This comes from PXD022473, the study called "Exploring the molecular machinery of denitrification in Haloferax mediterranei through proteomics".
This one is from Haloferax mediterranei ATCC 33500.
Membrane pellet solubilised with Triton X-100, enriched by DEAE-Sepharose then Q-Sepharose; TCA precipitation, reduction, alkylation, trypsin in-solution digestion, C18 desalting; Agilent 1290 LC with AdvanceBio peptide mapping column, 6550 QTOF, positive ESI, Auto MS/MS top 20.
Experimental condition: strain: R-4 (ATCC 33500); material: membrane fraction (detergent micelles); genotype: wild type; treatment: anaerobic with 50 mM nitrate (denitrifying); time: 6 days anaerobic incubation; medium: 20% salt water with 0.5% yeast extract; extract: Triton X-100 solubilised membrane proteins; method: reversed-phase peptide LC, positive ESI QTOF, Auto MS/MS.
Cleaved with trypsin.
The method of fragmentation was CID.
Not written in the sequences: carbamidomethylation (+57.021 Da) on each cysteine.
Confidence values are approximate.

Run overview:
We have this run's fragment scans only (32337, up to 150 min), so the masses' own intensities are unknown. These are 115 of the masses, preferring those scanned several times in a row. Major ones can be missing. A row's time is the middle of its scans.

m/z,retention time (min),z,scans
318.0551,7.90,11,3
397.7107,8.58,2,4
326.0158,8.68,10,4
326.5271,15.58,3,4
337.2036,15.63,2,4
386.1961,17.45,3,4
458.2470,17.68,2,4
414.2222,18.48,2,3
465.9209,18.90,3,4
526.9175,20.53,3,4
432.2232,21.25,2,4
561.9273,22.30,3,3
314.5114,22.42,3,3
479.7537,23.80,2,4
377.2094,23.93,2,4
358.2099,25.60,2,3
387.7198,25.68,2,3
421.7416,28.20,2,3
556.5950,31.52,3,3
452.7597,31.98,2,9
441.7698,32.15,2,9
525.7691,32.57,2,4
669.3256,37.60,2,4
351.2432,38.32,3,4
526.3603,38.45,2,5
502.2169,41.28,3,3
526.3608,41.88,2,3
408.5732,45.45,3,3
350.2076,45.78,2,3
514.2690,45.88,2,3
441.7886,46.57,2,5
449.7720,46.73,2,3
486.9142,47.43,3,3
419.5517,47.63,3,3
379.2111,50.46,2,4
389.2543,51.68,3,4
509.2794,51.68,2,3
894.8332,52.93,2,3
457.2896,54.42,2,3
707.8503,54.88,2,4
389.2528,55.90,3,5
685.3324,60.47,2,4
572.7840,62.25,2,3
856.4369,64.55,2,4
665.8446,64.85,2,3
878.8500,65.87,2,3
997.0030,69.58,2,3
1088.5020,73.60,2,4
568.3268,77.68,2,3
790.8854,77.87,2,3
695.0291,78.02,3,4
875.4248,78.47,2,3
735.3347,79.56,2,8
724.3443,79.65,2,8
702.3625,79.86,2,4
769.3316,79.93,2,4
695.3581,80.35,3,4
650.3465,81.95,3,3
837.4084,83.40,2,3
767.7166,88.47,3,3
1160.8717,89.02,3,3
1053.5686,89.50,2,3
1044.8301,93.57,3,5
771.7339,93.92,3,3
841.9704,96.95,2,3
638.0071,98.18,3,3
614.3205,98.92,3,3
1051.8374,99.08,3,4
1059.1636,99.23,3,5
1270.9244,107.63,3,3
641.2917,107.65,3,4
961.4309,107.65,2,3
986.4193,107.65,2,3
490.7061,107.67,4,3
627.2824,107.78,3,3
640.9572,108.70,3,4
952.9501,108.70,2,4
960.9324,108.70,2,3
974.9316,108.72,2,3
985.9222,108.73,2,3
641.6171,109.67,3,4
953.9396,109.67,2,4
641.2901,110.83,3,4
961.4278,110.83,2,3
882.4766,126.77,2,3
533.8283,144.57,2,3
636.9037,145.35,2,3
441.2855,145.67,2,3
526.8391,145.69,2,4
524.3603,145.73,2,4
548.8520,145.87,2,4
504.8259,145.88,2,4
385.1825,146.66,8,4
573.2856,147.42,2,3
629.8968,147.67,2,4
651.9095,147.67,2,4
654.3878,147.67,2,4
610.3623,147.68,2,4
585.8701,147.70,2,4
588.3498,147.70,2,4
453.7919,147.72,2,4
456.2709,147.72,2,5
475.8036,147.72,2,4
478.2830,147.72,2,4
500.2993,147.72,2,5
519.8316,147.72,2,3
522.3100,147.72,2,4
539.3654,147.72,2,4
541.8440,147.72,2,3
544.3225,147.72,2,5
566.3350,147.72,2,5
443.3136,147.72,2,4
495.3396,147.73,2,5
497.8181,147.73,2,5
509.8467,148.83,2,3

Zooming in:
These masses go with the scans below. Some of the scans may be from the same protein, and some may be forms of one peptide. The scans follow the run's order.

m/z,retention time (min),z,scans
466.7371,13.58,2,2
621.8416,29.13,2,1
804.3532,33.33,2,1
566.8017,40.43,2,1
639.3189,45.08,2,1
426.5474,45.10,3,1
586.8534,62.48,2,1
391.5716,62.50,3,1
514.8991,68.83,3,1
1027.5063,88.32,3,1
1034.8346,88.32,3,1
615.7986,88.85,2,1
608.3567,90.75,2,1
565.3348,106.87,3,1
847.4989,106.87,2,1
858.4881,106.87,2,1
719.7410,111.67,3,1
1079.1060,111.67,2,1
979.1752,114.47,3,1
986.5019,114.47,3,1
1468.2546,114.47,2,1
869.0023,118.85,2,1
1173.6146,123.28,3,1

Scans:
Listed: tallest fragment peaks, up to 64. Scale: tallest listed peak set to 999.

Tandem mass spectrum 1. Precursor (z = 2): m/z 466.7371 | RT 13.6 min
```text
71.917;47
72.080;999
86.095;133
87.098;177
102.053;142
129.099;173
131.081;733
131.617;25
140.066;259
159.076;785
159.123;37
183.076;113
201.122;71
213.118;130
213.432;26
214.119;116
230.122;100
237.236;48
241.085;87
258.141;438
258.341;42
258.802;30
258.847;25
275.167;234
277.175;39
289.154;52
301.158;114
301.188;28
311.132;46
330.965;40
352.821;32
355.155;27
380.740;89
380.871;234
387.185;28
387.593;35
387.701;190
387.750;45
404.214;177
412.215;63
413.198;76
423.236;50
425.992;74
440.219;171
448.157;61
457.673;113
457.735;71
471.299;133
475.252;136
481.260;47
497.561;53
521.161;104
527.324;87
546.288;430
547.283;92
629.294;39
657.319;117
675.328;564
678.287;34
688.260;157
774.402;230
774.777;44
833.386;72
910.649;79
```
Leading candidate: SAVEAAEGAK
Confidence: confident
Source protein: Phosphoesterase (hflC, I3R0L7)
Ion assignments: immonium V = 72.080 | b2 = 159.076 | a2 = 131.081 | y7 = 675.328 | b3 = 258.141 | y6 = 546.288 | y3 = 275.167 | y8 = 774.402 | y8(2+) = 387.701 | y4 = 404.214 | b5-H2O = 440.219 | y5 = 475.252 | y7-H2O = 657.319 | prec-H2O(2+) = 457.735 | y2-NH3 = 201.122 | b4 = 387.185

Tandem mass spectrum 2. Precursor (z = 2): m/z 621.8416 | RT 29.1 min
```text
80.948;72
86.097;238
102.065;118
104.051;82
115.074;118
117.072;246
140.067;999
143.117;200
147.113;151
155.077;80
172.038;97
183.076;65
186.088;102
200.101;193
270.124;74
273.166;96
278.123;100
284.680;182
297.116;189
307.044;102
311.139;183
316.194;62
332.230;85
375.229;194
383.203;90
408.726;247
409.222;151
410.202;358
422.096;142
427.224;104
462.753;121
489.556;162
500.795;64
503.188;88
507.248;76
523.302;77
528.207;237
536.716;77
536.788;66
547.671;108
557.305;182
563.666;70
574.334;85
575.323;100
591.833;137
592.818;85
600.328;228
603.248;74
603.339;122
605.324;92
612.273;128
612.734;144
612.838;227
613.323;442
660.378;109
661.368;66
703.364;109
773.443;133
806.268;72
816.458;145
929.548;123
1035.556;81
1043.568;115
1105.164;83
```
Leading candidate: QANIIEAQGK(carb)K
Confidence: probable
Source protein: Phosphoesterase (hflC, I3R0L7)
Ion assignments: prec-NH3(2+) = 613.323 | b4-NH3 = 410.202 | y7(2+) = 408.726 | immonium L/I = 86.097 | prec-H2O(2+) = 612.838 | y3 = 375.229 | b2 = 200.101 | b3-NH3 = 297.116 | y5-NH3 = 557.305 | y1 = 147.113 | b4-H2O = 409.222 | y7 = 816.458 | y8 = 929.548 | y9 = 1043.568 | y6 = 703.364 | b4 = 427.224 | y5 = 574.334 | b2-NH3 = 183.076

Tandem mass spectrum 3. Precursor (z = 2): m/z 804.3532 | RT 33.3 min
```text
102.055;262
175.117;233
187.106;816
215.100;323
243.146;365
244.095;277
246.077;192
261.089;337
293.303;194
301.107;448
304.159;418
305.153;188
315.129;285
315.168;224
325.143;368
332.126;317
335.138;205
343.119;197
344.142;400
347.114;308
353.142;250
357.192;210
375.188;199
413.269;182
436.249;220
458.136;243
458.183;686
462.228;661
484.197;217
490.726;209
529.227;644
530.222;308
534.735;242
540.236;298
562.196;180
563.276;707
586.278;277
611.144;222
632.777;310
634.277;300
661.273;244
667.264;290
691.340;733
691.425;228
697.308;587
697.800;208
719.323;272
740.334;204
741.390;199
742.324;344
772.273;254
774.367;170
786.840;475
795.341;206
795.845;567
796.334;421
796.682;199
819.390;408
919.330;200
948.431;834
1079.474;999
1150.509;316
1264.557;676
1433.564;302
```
Leading candidate: DVENAMEQQTSAER
Confidence: confident
Source protein: Phosphoesterase (hflC, I3R0L7)
Ion assignments: y9 = 1079.474 | y8 = 948.431 | a2 = 187.106 | y6 = 691.340 | y5 = 563.276 | b4 = 458.183 | y11 = 1264.557 | y4 = 462.228 | b5 = 529.227 | y12(2+) = 697.308 | prec-NH3(2+) = 795.845 | y2 = 304.159 | y7 = 819.390 | b3 = 344.142 | int. ME = 261.089 | b2 = 215.100 | int. AME = 332.126 | y10 = 1150.509 | y11(2+) = 632.777 | b13 = 1433.564 | y9(2+) = 540.236 | int. ENA = 315.129 | immonium E = 102.055 | b7-NH3 = 772.273 | y1 = 175.117 | y3-H2O = 357.192 | prec-H2O(2+) = 795.341

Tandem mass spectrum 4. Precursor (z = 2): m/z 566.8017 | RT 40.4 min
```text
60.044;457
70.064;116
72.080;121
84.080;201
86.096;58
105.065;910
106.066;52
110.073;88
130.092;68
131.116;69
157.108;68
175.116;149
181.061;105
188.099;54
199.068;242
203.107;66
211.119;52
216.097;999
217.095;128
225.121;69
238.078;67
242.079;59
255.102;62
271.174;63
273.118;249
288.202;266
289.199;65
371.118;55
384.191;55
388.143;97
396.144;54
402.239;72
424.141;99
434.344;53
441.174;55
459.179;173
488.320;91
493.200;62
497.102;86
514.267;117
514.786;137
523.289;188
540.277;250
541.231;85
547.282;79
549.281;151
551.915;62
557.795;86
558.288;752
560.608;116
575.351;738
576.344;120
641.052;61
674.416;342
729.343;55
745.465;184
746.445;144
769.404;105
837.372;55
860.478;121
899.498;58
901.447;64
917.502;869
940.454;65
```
Leading candidate: SQGDAVSTVLR
Confidence: confident
Source protein: Phosphoesterase (hflC, I3R0L7)
Ion assignments: b2 = 216.097 | y9 = 917.502 | prec-NH3(2+) = 558.288 | y5 = 575.351 | a1 = 60.044 | y6 = 674.416 | y2 = 288.202 | b3 = 273.118 | b2-NH3 = 199.068 | y10(2+) = 523.289 | y7 = 745.465 | b5 = 459.179 | y1 = 175.116 | y8 = 860.478 | immonium V = 72.080 | b4 = 388.143 | y4 = 488.320 | prec-H2O(2+) = 557.795 | b6-NH3 = 541.231 | y1-H2O = 157.108 | y2-NH3 = 271.174 | y9-H2O = 899.498 | immonium L/I = 86.096 | b4-NH3 = 371.118 | b5-H2O = 441.174

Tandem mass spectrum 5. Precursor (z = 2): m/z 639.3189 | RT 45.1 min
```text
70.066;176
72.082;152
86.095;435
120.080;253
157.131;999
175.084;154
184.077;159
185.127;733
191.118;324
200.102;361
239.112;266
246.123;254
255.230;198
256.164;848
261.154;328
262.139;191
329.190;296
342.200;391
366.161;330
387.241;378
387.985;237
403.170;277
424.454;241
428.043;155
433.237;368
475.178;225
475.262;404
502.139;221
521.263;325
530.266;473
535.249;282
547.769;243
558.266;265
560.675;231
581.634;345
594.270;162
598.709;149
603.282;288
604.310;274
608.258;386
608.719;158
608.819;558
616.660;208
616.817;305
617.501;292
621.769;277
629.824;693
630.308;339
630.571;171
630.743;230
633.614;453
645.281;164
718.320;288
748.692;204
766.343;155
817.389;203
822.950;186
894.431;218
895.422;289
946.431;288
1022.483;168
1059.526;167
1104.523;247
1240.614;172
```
Leading candidate: AFLEVDHYQR
Confidence: probable
Source protein: Phosphoesterase (hflC, I3R0L7)
Ion assignments: y8(2+) = 530.266 | immonium L/I = 86.095 | prec-H2O(2+) = 630.308 | y8-H2O(2+) = 521.263 | a2 = 191.118 | y7 = 946.431 | y5 = 718.320 | immonium F = 120.080 | y6 = 817.389 | y8 = 1059.526 | immonium V = 72.082

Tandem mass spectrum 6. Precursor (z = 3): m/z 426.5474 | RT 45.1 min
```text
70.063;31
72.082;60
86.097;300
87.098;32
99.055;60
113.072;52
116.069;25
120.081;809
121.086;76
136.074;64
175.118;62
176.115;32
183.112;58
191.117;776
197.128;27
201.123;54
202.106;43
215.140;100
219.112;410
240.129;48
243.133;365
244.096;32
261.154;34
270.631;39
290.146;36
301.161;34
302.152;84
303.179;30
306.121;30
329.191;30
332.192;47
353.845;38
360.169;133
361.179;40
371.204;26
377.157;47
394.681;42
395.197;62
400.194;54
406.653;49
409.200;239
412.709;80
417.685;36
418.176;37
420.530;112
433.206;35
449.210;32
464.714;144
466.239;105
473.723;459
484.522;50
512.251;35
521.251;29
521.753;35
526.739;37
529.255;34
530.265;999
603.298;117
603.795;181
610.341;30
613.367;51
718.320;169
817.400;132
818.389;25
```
Same neutral mass as scan 5, at another charge and at about the same time. The peaks in common include scan 5's y5, y6 and y8(2+).
Leading candidate: AFLEVDHYQR
Confidence: confident
Source protein: Phosphoesterase (hflC, I3R0L7)
Ion assignments: y8(2+) = 530.265 | immonium F = 120.081 | a2 = 191.117 | y7(2+) = 473.723 | b2 = 219.112 | int. LE = 243.133 | immonium L/I = 86.097 | y6(2+) = 409.200 | y9(2+) = 603.795 | y5 = 718.320 | y7-H2O(2+) = 464.714 | y6 = 817.400 | y4 = 603.298 | y3 = 466.239 | int. LE-CO = 215.140 | y4(2+) = 302.152 | immonium F+i = 121.086 | immonium Y = 136.074 | y1 = 175.118 | immonium V = 72.082 | y6-H2O(2+) = 400.194 | b3 = 332.192 | y8(3+) = 353.845 | y8-NH3(2+) = 521.753 | y3-NH3 = 449.210 | y2 = 303.179 | y8-H2O(2+) = 521.251

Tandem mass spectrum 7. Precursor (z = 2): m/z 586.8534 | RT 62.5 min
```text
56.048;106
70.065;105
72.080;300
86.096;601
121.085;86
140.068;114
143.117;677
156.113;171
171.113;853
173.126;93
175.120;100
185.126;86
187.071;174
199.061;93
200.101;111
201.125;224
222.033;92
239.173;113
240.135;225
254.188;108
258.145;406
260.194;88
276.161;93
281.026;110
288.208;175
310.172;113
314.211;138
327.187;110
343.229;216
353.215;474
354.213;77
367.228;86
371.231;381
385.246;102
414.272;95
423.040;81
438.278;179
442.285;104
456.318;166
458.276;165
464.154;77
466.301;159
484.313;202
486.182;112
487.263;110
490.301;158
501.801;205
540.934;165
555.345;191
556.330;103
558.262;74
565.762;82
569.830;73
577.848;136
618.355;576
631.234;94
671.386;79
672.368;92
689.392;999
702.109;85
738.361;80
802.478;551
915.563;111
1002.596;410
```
Leading candidate: AVSLLAQTTLR
Confidence: confident
Source protein: Phosphoesterase (hflC, I3R0L7)
Ion assignments: y6 = 689.392 | b2 = 171.113 | a2 = 143.117 | immonium L/I = 86.096 | y5 = 618.355 | y7 = 802.478 | b4-H2O = 353.215 | y9 = 1002.596 | b3 = 258.145 | b4 = 371.231 | immonium V = 72.080 | b3-H2O = 240.135 | int. SL = 201.125 | y9(2+) = 501.801 | b5 = 484.313 | b6 = 555.345 | y2 = 288.208 | a5 = 456.318 | b5-H2O = 466.301 | y4 = 490.301 | prec-H2O(2+) = 577.848 | y8 = 915.563 | int. SLLA = 385.246 | y1 = 175.120 | y6-NH3 = 672.368 | y6-H2O = 671.386

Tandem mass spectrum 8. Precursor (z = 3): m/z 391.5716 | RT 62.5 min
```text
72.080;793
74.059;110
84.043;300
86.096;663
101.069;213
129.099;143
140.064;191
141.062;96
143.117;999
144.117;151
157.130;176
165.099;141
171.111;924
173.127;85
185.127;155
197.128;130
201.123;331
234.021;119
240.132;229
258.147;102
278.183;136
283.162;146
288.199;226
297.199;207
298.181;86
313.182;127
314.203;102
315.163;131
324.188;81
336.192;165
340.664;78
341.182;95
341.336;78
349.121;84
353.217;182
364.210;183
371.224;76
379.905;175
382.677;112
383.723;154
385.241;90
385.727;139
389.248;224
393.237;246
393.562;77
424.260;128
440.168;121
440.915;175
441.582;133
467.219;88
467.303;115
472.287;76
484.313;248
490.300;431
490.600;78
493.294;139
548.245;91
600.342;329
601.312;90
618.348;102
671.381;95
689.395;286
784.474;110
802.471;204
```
Same neutral mass as scan 7, at another charge and at about the same time. Recurring here: that scan's b2, b3, b4, b5, y4, y5, y6 and y7.
Leading candidate: AVSLLAQTTLR
Confidence: confident
Source protein: Phosphoesterase (hflC, I3R0L7)
Ion assignments: a2 = 143.117 | b2 = 171.111 | immonium V = 72.080 | immonium L/I = 86.096 | y4 = 490.300 | int. SL = 201.123 | y5-H2O = 600.342 | immonium Q-NH3 = 84.043 | y6 = 689.395 | b5 = 484.313 | y7-NH3(2+) = 393.237 | b3-H2O = 240.132 | y2 = 288.199 | y3 = 389.248 | immonium Q = 101.069 | y7 = 802.471 | b4-H2O = 353.217 | y6-H2O(2+) = 336.192 | int. LA = 185.127 | y9-NH3(2+) = 493.294 | int. LAQ = 313.182 | y7-H2O = 784.474 | immonium T = 74.059 | int. SLL = 314.203 | y5 = 618.348 | b3 = 258.147 | y6-H2O = 671.381 | int. SLLA = 385.241 | int. SL-CO = 173.127 | y4-H2O = 472.287 | b4 = 371.224

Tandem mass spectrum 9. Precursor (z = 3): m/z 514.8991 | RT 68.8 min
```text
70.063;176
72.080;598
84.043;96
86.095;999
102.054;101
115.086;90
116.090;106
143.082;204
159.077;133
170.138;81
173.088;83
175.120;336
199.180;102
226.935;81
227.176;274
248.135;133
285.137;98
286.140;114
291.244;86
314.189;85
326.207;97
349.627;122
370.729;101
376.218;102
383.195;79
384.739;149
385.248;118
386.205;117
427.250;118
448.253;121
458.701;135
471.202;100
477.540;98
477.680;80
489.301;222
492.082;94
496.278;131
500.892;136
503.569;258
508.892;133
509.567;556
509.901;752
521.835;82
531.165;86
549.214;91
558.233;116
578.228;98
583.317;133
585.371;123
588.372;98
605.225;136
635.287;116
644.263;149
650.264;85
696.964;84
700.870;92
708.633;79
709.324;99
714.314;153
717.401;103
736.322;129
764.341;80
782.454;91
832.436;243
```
Leading candidate: none found

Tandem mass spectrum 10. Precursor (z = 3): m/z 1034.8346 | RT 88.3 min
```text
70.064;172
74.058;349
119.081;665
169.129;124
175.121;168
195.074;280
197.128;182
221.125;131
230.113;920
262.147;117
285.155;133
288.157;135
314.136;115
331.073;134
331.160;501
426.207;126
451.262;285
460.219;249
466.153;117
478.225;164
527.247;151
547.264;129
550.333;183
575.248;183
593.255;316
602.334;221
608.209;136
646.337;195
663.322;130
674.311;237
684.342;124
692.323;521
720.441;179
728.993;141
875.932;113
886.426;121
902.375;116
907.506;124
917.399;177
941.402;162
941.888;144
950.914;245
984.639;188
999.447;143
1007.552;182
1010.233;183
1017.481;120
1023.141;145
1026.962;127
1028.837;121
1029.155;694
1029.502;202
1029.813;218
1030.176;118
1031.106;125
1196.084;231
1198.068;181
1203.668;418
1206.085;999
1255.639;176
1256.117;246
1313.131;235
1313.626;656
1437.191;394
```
Leading candidate: TQTFDVPTQEAITEDNSPVTADAVVYIR with a sodium ion in place of a proton (+21.982 Da); the site is not settled
Confidence: possible
Source protein: Phosphoesterase (hflC, I3R0L7), if the peptide is right
Ion assignments: y22(2+) = 1206.085 | b2 = 230.113 | prec-NH3(3+) = 1029.155 | b12-H2O = 1313.626 | b6 = 692.323 | b3 = 331.160 | y11 = 1203.668 | y26(2+) = 1437.191 | b5 = 593.255 | y3 = 451.262 | b4-H2O = 460.219 | b6-H2O = 674.311 | y24(2+) = 1313.131 | y11(2+) = 602.334 | b5-H2O = 575.248 | y4 = 550.333 | y9 = 1007.552 | int. VP = 197.128 | y6 = 720.441 | immonium P = 70.064 | y1 = 175.121 | b4 = 478.225 | int. PTQEA = 527.247 | y16(2+) = 886.426 | prec-H2O(3+) = 1028.837 | b3-NH3 = 314.136

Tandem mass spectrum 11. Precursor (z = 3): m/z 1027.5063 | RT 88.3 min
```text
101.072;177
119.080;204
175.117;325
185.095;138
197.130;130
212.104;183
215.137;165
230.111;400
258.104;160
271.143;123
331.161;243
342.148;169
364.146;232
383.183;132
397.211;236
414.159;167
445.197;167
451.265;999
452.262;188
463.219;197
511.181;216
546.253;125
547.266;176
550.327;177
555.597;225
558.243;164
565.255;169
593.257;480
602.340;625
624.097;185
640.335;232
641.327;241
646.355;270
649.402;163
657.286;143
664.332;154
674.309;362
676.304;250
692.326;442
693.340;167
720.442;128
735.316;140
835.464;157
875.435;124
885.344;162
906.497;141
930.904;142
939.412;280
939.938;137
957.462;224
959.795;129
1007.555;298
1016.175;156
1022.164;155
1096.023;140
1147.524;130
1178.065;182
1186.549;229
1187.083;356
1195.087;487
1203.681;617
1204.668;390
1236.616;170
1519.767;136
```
Leading candidate: TQTFDVPTQEAITEDNSPVTADAVVYIR
Confidence: confident
Source protein: Phosphoesterase (hflC, I3R0L7)
Ion assignments: y3 = 451.265 | y11(2+) = 602.340 | y11 = 1203.681 | y22(2+) = 1195.087 | b5 = 593.257 | b6 = 692.326 | b2 = 230.111 | b6-H2O = 674.309 | y1 = 175.117 | y9 = 1007.555 | b3 = 331.161 | int. TFD = 364.146 | int. TFDV = 463.219 | b2-H2O = 212.104 | immonium Q = 101.072 | y4 = 550.327 | int. DNSP = 414.159 | int. IT = 215.137 | y5 = 649.402 | y7 = 835.464 | a6 = 664.332 | y8 = 906.497 | y14 = 1519.767 | int. VP = 197.130 | b10 = 1147.524 | y6 = 720.442 | y16(2+) = 875.435

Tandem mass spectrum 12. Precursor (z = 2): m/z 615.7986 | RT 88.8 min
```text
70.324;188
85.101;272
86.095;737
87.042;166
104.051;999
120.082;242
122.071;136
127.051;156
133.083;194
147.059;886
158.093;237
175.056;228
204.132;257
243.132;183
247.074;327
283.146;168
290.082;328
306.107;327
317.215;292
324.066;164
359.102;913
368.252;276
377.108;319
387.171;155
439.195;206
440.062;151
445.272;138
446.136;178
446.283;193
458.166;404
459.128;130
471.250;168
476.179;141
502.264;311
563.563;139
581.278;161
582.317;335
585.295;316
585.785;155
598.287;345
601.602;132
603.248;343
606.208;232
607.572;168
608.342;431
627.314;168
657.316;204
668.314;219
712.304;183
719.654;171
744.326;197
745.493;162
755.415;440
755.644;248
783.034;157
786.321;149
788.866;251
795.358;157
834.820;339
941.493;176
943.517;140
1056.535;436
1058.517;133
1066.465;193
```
Leading candidate: (carb)-MDSVFYQLGK
Confidence: probable
Source protein: Phosphoesterase (hflC, I3R0L7)
Ion assignments: immonium M = 104.051 | b3-H2O = 359.102 | a1 = 147.059 | immonium L/I = 86.095 | y6 = 755.415 | y9 = 1056.535 | y5 = 608.342 | b4-H2O = 458.166 | b2 = 290.082 | b3 = 377.108 | y3 = 317.215 | y2 = 204.132 | immonium F = 120.082 | b1 = 175.056 | int. FYQ = 439.195 | b9-H2O = 1066.465 | y8 = 941.493 | y8(2+) = 471.250 | b6 = 786.321 | b4 = 476.179 | y4 = 445.272

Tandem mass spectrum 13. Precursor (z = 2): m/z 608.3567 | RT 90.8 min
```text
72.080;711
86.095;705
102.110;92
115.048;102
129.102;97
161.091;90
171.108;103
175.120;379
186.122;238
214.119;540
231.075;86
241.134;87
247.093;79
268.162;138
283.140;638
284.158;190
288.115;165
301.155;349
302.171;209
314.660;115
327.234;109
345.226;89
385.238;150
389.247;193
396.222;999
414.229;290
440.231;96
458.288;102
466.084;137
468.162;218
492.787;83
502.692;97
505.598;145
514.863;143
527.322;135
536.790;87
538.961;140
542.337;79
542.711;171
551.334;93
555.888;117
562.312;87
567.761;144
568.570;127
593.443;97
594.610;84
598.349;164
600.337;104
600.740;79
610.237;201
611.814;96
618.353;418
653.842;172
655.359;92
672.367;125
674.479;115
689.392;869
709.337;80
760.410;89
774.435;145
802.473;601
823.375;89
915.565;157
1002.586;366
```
Compared with scan 8, this peptide measures about 43.01 Da heavier. Shared peaks include that scan's y3, y5, y6 and y7. Moved by the same mass: scan 8's b2 to 214.119, b3 to 301.155, b4 to 414.229, b5 to 527.322.
Leading candidate: (carb)-AVSLLAQTTLR
Confidence: probable
Source protein: Phosphoesterase (hflC, I3R0L7)
Ion assignments: b4-H2O = 396.222 | y6 = 689.392 | immonium V = 72.080 | immonium L/I = 86.095 | b3-H2O = 283.140 | y7 = 802.473 | b2 = 214.119 | y5 = 618.353 | y1 = 175.120 | y9 = 1002.586 | b3 = 301.155 | b4 = 414.229 | a2 = 186.122 | y3 = 389.247 | b6 = 598.349 | y8 = 915.565 | b5 = 527.322 | y6-NH3 = 672.367 | y5-H2O = 600.337 | y8(2+) = 458.288 | y10(2+) = 551.334 | y9-H2O(2+) = 492.787 | y10-H2O(2+) = 542.337

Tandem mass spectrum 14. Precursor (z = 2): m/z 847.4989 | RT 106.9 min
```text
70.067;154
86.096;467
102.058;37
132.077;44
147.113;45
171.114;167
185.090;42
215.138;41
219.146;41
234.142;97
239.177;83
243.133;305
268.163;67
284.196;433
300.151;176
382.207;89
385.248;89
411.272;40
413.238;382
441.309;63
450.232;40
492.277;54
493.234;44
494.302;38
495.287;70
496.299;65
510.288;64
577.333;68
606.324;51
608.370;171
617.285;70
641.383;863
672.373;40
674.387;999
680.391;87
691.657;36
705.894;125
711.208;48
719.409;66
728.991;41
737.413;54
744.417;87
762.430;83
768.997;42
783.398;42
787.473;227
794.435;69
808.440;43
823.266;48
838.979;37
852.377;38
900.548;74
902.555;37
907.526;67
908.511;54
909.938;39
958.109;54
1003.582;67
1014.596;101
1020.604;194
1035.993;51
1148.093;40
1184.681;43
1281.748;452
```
Leading candidate: GILEPGLNIIPPFVSK
Confidence: confident
Source protein: Phosphoesterase (hflC, I3R0L7)
Ion assignments: y6 = 674.387 | y12(2+) = 641.383 | immonium L/I = 86.096 | y12 = 1281.748 | b3 = 284.196 | b4 = 413.238 | int. LE = 243.133 | y7 = 787.473 | b10 = 1020.604 | int. PGLNII = 608.370 | b2 = 171.114 | immonium P = 70.067 | y13(2+) = 705.894 | y9 = 1014.596 | y2 = 234.142 | int. PGLN = 382.207 | b7 = 680.391 | y14(2+) = 762.430 | y8 = 900.548 | int. PGLNI = 495.287 | b8 = 794.435 | y5 = 577.333 | b9 = 907.526 | b10-NH3 = 1003.582 | int. PGL = 268.163 | b5 = 510.288 | b5-H2O = 492.277 | y1 = 147.113 | y11 = 1184.681 | int. LE-CO = 215.138 | prec-NH3(2+) = 838.979

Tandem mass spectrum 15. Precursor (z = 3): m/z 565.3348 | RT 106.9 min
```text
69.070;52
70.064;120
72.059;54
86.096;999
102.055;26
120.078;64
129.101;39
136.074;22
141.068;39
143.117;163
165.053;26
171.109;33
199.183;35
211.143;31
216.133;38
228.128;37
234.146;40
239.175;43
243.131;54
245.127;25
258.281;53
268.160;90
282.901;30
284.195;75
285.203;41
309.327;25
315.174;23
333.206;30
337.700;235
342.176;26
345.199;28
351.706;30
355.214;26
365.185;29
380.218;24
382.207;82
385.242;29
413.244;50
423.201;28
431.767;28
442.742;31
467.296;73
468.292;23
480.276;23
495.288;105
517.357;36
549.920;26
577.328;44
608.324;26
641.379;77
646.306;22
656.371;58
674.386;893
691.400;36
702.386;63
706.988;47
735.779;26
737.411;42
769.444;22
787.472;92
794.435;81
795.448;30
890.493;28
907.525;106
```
Same neutral mass as scan 14, at another charge and at about the same time. Shared peaks include that scan's b4, b8, b9, y2, y5, y6, y7 and y12(2+).
Leading candidate: GILEPGLNIIPPFVSK
Confidence: confident
Source protein: Phosphoesterase (hflC, I3R0L7)
Ion assignments: immonium L/I = 86.096 | y6 = 674.386 | y6(2+) = 337.700 | a2 = 143.117 | immonium P = 70.064 | b9 = 907.525 | int. PGLNI = 495.288 | y7 = 787.472 | int. PGLN = 382.207 | b8 = 794.435 | y12(2+) = 641.379 | b3 = 284.195 | immonium F = 120.078 | y6-H2O = 656.371 | int. LE = 243.131 | b4 = 413.244 | y5 = 577.328 | y2 = 234.146 | y1-H2O = 129.101 | y2-H2O = 216.133 | int. IP = 211.143 | a4 = 385.242 | b9-NH3 = 890.493 | immonium E = 102.055 | int. PF = 245.127 | y4 = 480.276

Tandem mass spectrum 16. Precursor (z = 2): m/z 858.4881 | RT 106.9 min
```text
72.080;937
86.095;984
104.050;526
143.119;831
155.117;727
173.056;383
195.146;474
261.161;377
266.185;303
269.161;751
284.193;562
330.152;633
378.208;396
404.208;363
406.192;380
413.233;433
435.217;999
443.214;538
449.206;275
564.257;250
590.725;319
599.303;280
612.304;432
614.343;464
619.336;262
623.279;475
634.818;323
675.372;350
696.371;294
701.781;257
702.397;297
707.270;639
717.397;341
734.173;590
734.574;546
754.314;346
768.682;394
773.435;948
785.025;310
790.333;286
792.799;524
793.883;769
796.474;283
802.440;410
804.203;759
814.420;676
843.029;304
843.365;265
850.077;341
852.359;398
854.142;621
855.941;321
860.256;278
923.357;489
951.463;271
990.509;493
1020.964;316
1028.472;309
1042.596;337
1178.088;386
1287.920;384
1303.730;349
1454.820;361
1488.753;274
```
Leading candidate: no confident match

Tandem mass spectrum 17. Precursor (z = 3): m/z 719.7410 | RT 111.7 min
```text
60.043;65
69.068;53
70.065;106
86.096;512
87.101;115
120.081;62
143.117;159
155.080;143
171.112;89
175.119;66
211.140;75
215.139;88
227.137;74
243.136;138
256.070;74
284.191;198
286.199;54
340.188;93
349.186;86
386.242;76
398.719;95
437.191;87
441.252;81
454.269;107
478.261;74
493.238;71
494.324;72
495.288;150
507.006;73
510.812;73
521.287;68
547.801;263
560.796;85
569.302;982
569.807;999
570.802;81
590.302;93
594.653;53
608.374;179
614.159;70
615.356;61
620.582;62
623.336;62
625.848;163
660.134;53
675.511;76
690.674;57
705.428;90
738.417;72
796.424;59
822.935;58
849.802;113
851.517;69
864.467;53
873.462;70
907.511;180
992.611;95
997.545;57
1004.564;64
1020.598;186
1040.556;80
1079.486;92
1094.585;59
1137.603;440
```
Leading candidate: GILEPGLNIIPPFVSK(carb)TYR
Confidence: unlikely
Source protein: Phosphoesterase (hflC, I3R0L7), if the peptide is right
Ion assignments: y9(2+)+i = 569.807 | y9(2+) = 569.302 | immonium L/I = 86.096 | y9 = 1137.603 | b3 = 284.191 | b10 = 1020.598 | b9 = 907.511 | int. PGLNII = 608.374 | y10(2+) = 625.848 | a2 = 143.117 | int. PGLNI = 495.288 | int. PG = 155.080 | immonium P = 70.065 | y6(2+) = 398.719 | a10 = 992.611 | int. LEP = 340.188 | b2 = 171.112 | y5(2+) = 349.186 | y9-NH3(2+) = 560.796 | int. PPFV = 441.252 | y8 = 1040.556 | y1 = 175.119 | immonium F = 120.081 | y6 = 796.424 | y15-NH3(2+) = 864.467

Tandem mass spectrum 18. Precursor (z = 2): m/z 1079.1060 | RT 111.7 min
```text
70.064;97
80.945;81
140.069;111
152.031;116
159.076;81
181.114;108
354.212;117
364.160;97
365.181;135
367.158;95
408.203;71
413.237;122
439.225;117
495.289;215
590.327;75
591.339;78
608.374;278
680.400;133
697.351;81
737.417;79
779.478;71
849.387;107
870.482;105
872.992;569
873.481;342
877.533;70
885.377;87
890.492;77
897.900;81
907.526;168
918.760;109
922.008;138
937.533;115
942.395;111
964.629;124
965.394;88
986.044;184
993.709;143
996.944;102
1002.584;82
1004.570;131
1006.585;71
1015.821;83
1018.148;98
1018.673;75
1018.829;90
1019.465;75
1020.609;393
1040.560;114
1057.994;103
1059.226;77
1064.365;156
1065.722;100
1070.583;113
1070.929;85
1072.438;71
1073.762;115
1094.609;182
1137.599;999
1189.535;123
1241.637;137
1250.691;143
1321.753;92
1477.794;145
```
Leading candidate: GILEPGLNIIPPFVSK(carb)TYR
Confidence: possible
Source protein: Phosphoesterase (hflC, I3R0L7), if the peptide is right
Ion assignments: y9 = 1137.599 | y15(2+) = 872.992 | b10 = 1020.609 | int. PGLNII = 608.374 | b9 = 907.526 | y12 = 1477.794 | y10 = 1250.691 | b7 = 680.400 | b4 = 413.237 | y3 = 439.225 | y8 = 1040.560 | prec-NH3(2+) = 1070.583 | immonium P = 70.064 | b10-H2O = 1002.584 | y5 = 697.351 | b9-NH3 = 890.492

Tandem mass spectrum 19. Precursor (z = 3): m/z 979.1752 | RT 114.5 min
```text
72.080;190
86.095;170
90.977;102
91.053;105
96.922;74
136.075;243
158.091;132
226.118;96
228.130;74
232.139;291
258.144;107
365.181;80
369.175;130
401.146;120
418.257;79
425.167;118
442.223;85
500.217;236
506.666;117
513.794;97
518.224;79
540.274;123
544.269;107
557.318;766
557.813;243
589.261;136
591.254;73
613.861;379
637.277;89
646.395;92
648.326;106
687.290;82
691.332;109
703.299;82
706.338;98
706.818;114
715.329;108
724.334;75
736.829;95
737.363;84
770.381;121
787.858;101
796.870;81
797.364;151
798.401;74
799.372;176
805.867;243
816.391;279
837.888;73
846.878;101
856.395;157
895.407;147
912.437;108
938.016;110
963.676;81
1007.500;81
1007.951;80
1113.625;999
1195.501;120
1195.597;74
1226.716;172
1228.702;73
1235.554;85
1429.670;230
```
Leading candidate: GMETVANIGTSPSTTYVLPQELTSLLGR
Confidence: probable
Source protein: Phosphoesterase (hflC, I3R0L7)
Ion assignments: y10 = 1113.625 | y10(2+) = 557.318 | y11(2+) = 613.861 | y2 = 232.139 | b8 = 816.391 | immonium Y = 136.075 | b5-H2O = 500.217 | b15-H2O = 1429.670 | immonium V = 72.080 | b8-NH3 = 799.372 | y11 = 1226.716 | immonium L/I = 86.095 | b9-NH3 = 856.395 | b6 = 589.261 | y1-NH3 = 158.091 | b4-H2O = 401.146 | y17(2+) = 938.016 | int. PQ = 226.118 | y6 = 646.395 | b7 = 703.299 | b5 = 518.224

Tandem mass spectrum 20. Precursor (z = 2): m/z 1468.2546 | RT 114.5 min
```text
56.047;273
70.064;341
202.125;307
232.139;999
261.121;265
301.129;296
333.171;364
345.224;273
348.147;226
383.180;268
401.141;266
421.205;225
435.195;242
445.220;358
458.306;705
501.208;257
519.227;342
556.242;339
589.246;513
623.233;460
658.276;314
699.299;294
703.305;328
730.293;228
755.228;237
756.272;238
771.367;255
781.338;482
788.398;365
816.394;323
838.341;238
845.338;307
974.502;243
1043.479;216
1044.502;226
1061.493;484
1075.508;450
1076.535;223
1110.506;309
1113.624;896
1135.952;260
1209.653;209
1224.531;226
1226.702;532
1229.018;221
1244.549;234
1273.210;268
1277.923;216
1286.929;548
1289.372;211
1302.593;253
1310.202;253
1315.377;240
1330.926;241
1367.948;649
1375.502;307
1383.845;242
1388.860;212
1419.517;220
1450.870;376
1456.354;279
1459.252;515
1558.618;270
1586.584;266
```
Same neutral mass as scan 19, in a different charge state and at about the same time. Recurring here: that scan's b7, b8, y2, y10 and y11.
Leading candidate: GMETVANIGTSPSTTYVLPQELTSLLGR
Confidence: probable
Source protein: Phosphoesterase (hflC, I3R0L7)
Ion assignments: y2 = 232.139 | y10 = 1113.624 | y4 = 458.306 | y11 = 1226.702 | prec-H2O(2+) = 1459.252 | b11 = 1061.493 | a8 = 788.398 | immonium P = 70.064 | b7 = 703.305 | b8 = 816.394 | y3 = 345.224 | b4-H2O = 401.141 | b11-H2O = 1043.479 | y23(2+) = 1209.653

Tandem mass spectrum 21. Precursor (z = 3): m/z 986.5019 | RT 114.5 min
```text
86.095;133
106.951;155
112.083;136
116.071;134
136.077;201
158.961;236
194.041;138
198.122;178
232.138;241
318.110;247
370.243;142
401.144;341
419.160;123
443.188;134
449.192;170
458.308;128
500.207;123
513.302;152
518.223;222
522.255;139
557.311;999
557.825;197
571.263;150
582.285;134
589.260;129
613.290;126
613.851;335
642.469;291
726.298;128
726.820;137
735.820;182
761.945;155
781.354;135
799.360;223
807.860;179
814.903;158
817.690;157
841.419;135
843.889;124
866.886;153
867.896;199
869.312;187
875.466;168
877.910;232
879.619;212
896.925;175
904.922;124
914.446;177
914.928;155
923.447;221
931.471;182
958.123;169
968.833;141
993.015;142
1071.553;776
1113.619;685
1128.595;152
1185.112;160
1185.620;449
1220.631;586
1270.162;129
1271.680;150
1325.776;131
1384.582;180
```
Leading candidate: not identified

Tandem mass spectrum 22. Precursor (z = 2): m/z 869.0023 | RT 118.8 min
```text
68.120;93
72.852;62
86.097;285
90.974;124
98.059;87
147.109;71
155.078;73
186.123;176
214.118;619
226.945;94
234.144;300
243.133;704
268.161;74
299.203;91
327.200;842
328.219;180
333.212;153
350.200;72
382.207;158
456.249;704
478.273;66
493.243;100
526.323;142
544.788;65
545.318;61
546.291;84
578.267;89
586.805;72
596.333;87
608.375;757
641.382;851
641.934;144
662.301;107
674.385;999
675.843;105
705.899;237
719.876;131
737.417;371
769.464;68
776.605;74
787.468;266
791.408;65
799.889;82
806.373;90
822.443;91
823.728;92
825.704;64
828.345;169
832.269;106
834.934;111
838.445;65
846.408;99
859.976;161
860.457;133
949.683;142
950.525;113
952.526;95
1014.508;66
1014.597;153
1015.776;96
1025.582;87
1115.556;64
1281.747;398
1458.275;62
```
Compared with scan 14, the neutral mass is about 43.01 Da heavier. Shared peaks include that scan's y2, y6, y7, y9, y12, y12(2+) and y13(2+). Moved by the same mass: that scan's b2 to 214.118, b3 to 327.200, b4 to 456.249, b9 to 950.525.
Leading candidate: (carb)-GILEPGLNIIPPFVSK
Confidence: probable
Source protein: Phosphoesterase (hflC, I3R0L7)
Ion assignments: y6 = 674.385 | y12(2+) = 641.382 | b3 = 327.200 | int. PGLNII = 608.375 | int. LE = 243.133 | b4 = 456.249 | b2 = 214.118 | y12 = 1281.747 | y2 = 234.144 | immonium L/I = 86.097 | y7 = 787.468 | y13(2+) = 705.899 | a2 = 186.123 | int. PGLN = 382.207 | y3 = 333.212 | y9 = 1014.597 | b9 = 950.525 | a3 = 299.203 | y7-H2O = 769.464

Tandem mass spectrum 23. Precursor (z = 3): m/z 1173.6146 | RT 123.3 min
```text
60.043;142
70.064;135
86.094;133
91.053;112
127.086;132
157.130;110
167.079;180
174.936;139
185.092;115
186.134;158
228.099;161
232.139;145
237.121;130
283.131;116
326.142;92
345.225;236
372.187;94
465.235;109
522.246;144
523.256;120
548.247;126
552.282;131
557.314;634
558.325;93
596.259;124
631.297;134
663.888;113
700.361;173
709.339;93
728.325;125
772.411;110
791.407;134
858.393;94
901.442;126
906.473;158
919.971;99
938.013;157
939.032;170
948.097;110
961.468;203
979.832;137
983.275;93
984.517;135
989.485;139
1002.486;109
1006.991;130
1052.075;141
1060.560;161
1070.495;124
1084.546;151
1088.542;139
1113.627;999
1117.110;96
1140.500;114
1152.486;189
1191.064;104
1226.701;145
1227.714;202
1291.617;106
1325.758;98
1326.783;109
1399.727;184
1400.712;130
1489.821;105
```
Leading candidate: AIIDK(carb)GMETVANIGTSPSTTYVLPQELTSLLGR
Confidence: unlikely
Not ruled out: (carb)-AIIDKGMETVANIGTSPSTTYVLPQELTSLLGR (unlikely)
The site of the modification is ambiguous.
Source protein: Phosphoesterase (hflC, I3R0L7), if the peptide is right
Ion assignments, assuming the first: y10 = 1113.627 | y10(2+) = 557.314 | y3 = 345.225 | y11+i = 1227.714 | b13 = 1399.727 | int. SP-H2O = 167.079 | b13(2+) = 700.361 | y20(2+) = 1060.560 | y17(2+) = 938.013 | b10-NH3 = 1084.546 | y11 = 1226.701 | y2 = 232.139 | immonium S = 60.043 | b21-H2O(2+) = 1088.542 | immonium P = 70.064 | immonium L/I = 86.094 | b20-H2O(2+) = 1006.991 | b8 = 901.442 | int. SP = 185.092 | b7 = 772.411 | b9 = 1002.486 | int. TTYV = 465.235 | y12 = 1325.758 | y21(2+) = 1117.110

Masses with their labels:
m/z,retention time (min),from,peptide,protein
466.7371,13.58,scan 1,SAVEAAEGAK,hflC
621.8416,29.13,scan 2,QANIIEAQGK(carb)K,hflC
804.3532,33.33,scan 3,DVENAMEQQTSAER,hflC
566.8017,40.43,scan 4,SQGDAVSTVLR,hflC
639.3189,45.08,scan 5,AFLEVDHYQR,hflC
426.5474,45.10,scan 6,AFLEVDHYQR,hflC
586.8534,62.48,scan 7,AVSLLAQTTLR,hflC
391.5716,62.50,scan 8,AVSLLAQTTLR,hflC
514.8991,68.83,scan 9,unknown,-
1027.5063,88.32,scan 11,TQTFDVPTQEAITEDNSPVTADAVVYIR,hflC
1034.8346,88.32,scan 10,TQTFDVPTQEAITEDNSPVTADAVVYIR + a sodium ion in place of a proton (+21.982 Da) (site open) (only a guess),"hflC, if the peptide is right"
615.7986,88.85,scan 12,(carb)-MDSVFYQLGK,hflC
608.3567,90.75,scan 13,(carb)-AVSLLAQTTLR,hflC
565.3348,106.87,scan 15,GILEPGLNIIPPFVSK,hflC
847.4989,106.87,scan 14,GILEPGLNIIPPFVSK,hflC
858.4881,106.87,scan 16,unknown,-
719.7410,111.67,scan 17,GILEPGLNIIPPFVSK(carb)TYR (only a guess),"hflC, if the peptide is right"
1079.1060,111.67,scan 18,GILEPGLNIIPPFVSK(carb)TYR (only a guess),"hflC, if the peptide is right"
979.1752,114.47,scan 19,GMETVANIGTSPSTTYVLPQELTSLLGR,hflC
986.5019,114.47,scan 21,unknown,-
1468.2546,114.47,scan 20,GMETVANIGTSPSTTYVLPQELTSLLGR,hflC
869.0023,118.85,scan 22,(carb)-GILEPGLNIIPPFVSK,hflC
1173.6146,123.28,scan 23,AIIDK(carb)GMETVANIGTSPSTTYVLPQELTSLLGR (only a guess),"hflC, if the peptide is right"

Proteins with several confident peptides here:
- Scans 1, 2, 3, 4, 5, 6, 7, 8, 11, 12, 13, 14, 15, 19, 20 and 22: 10 peptides of Phosphoesterase (hflC, I3R0L7). These scans cover residues 1-10, 99-114, 122-149, 156-176, 226-239, 254-274, 281-291 and 307-334 of its 405 residues. Scans 10, 17, 18 and 23 may belong here too.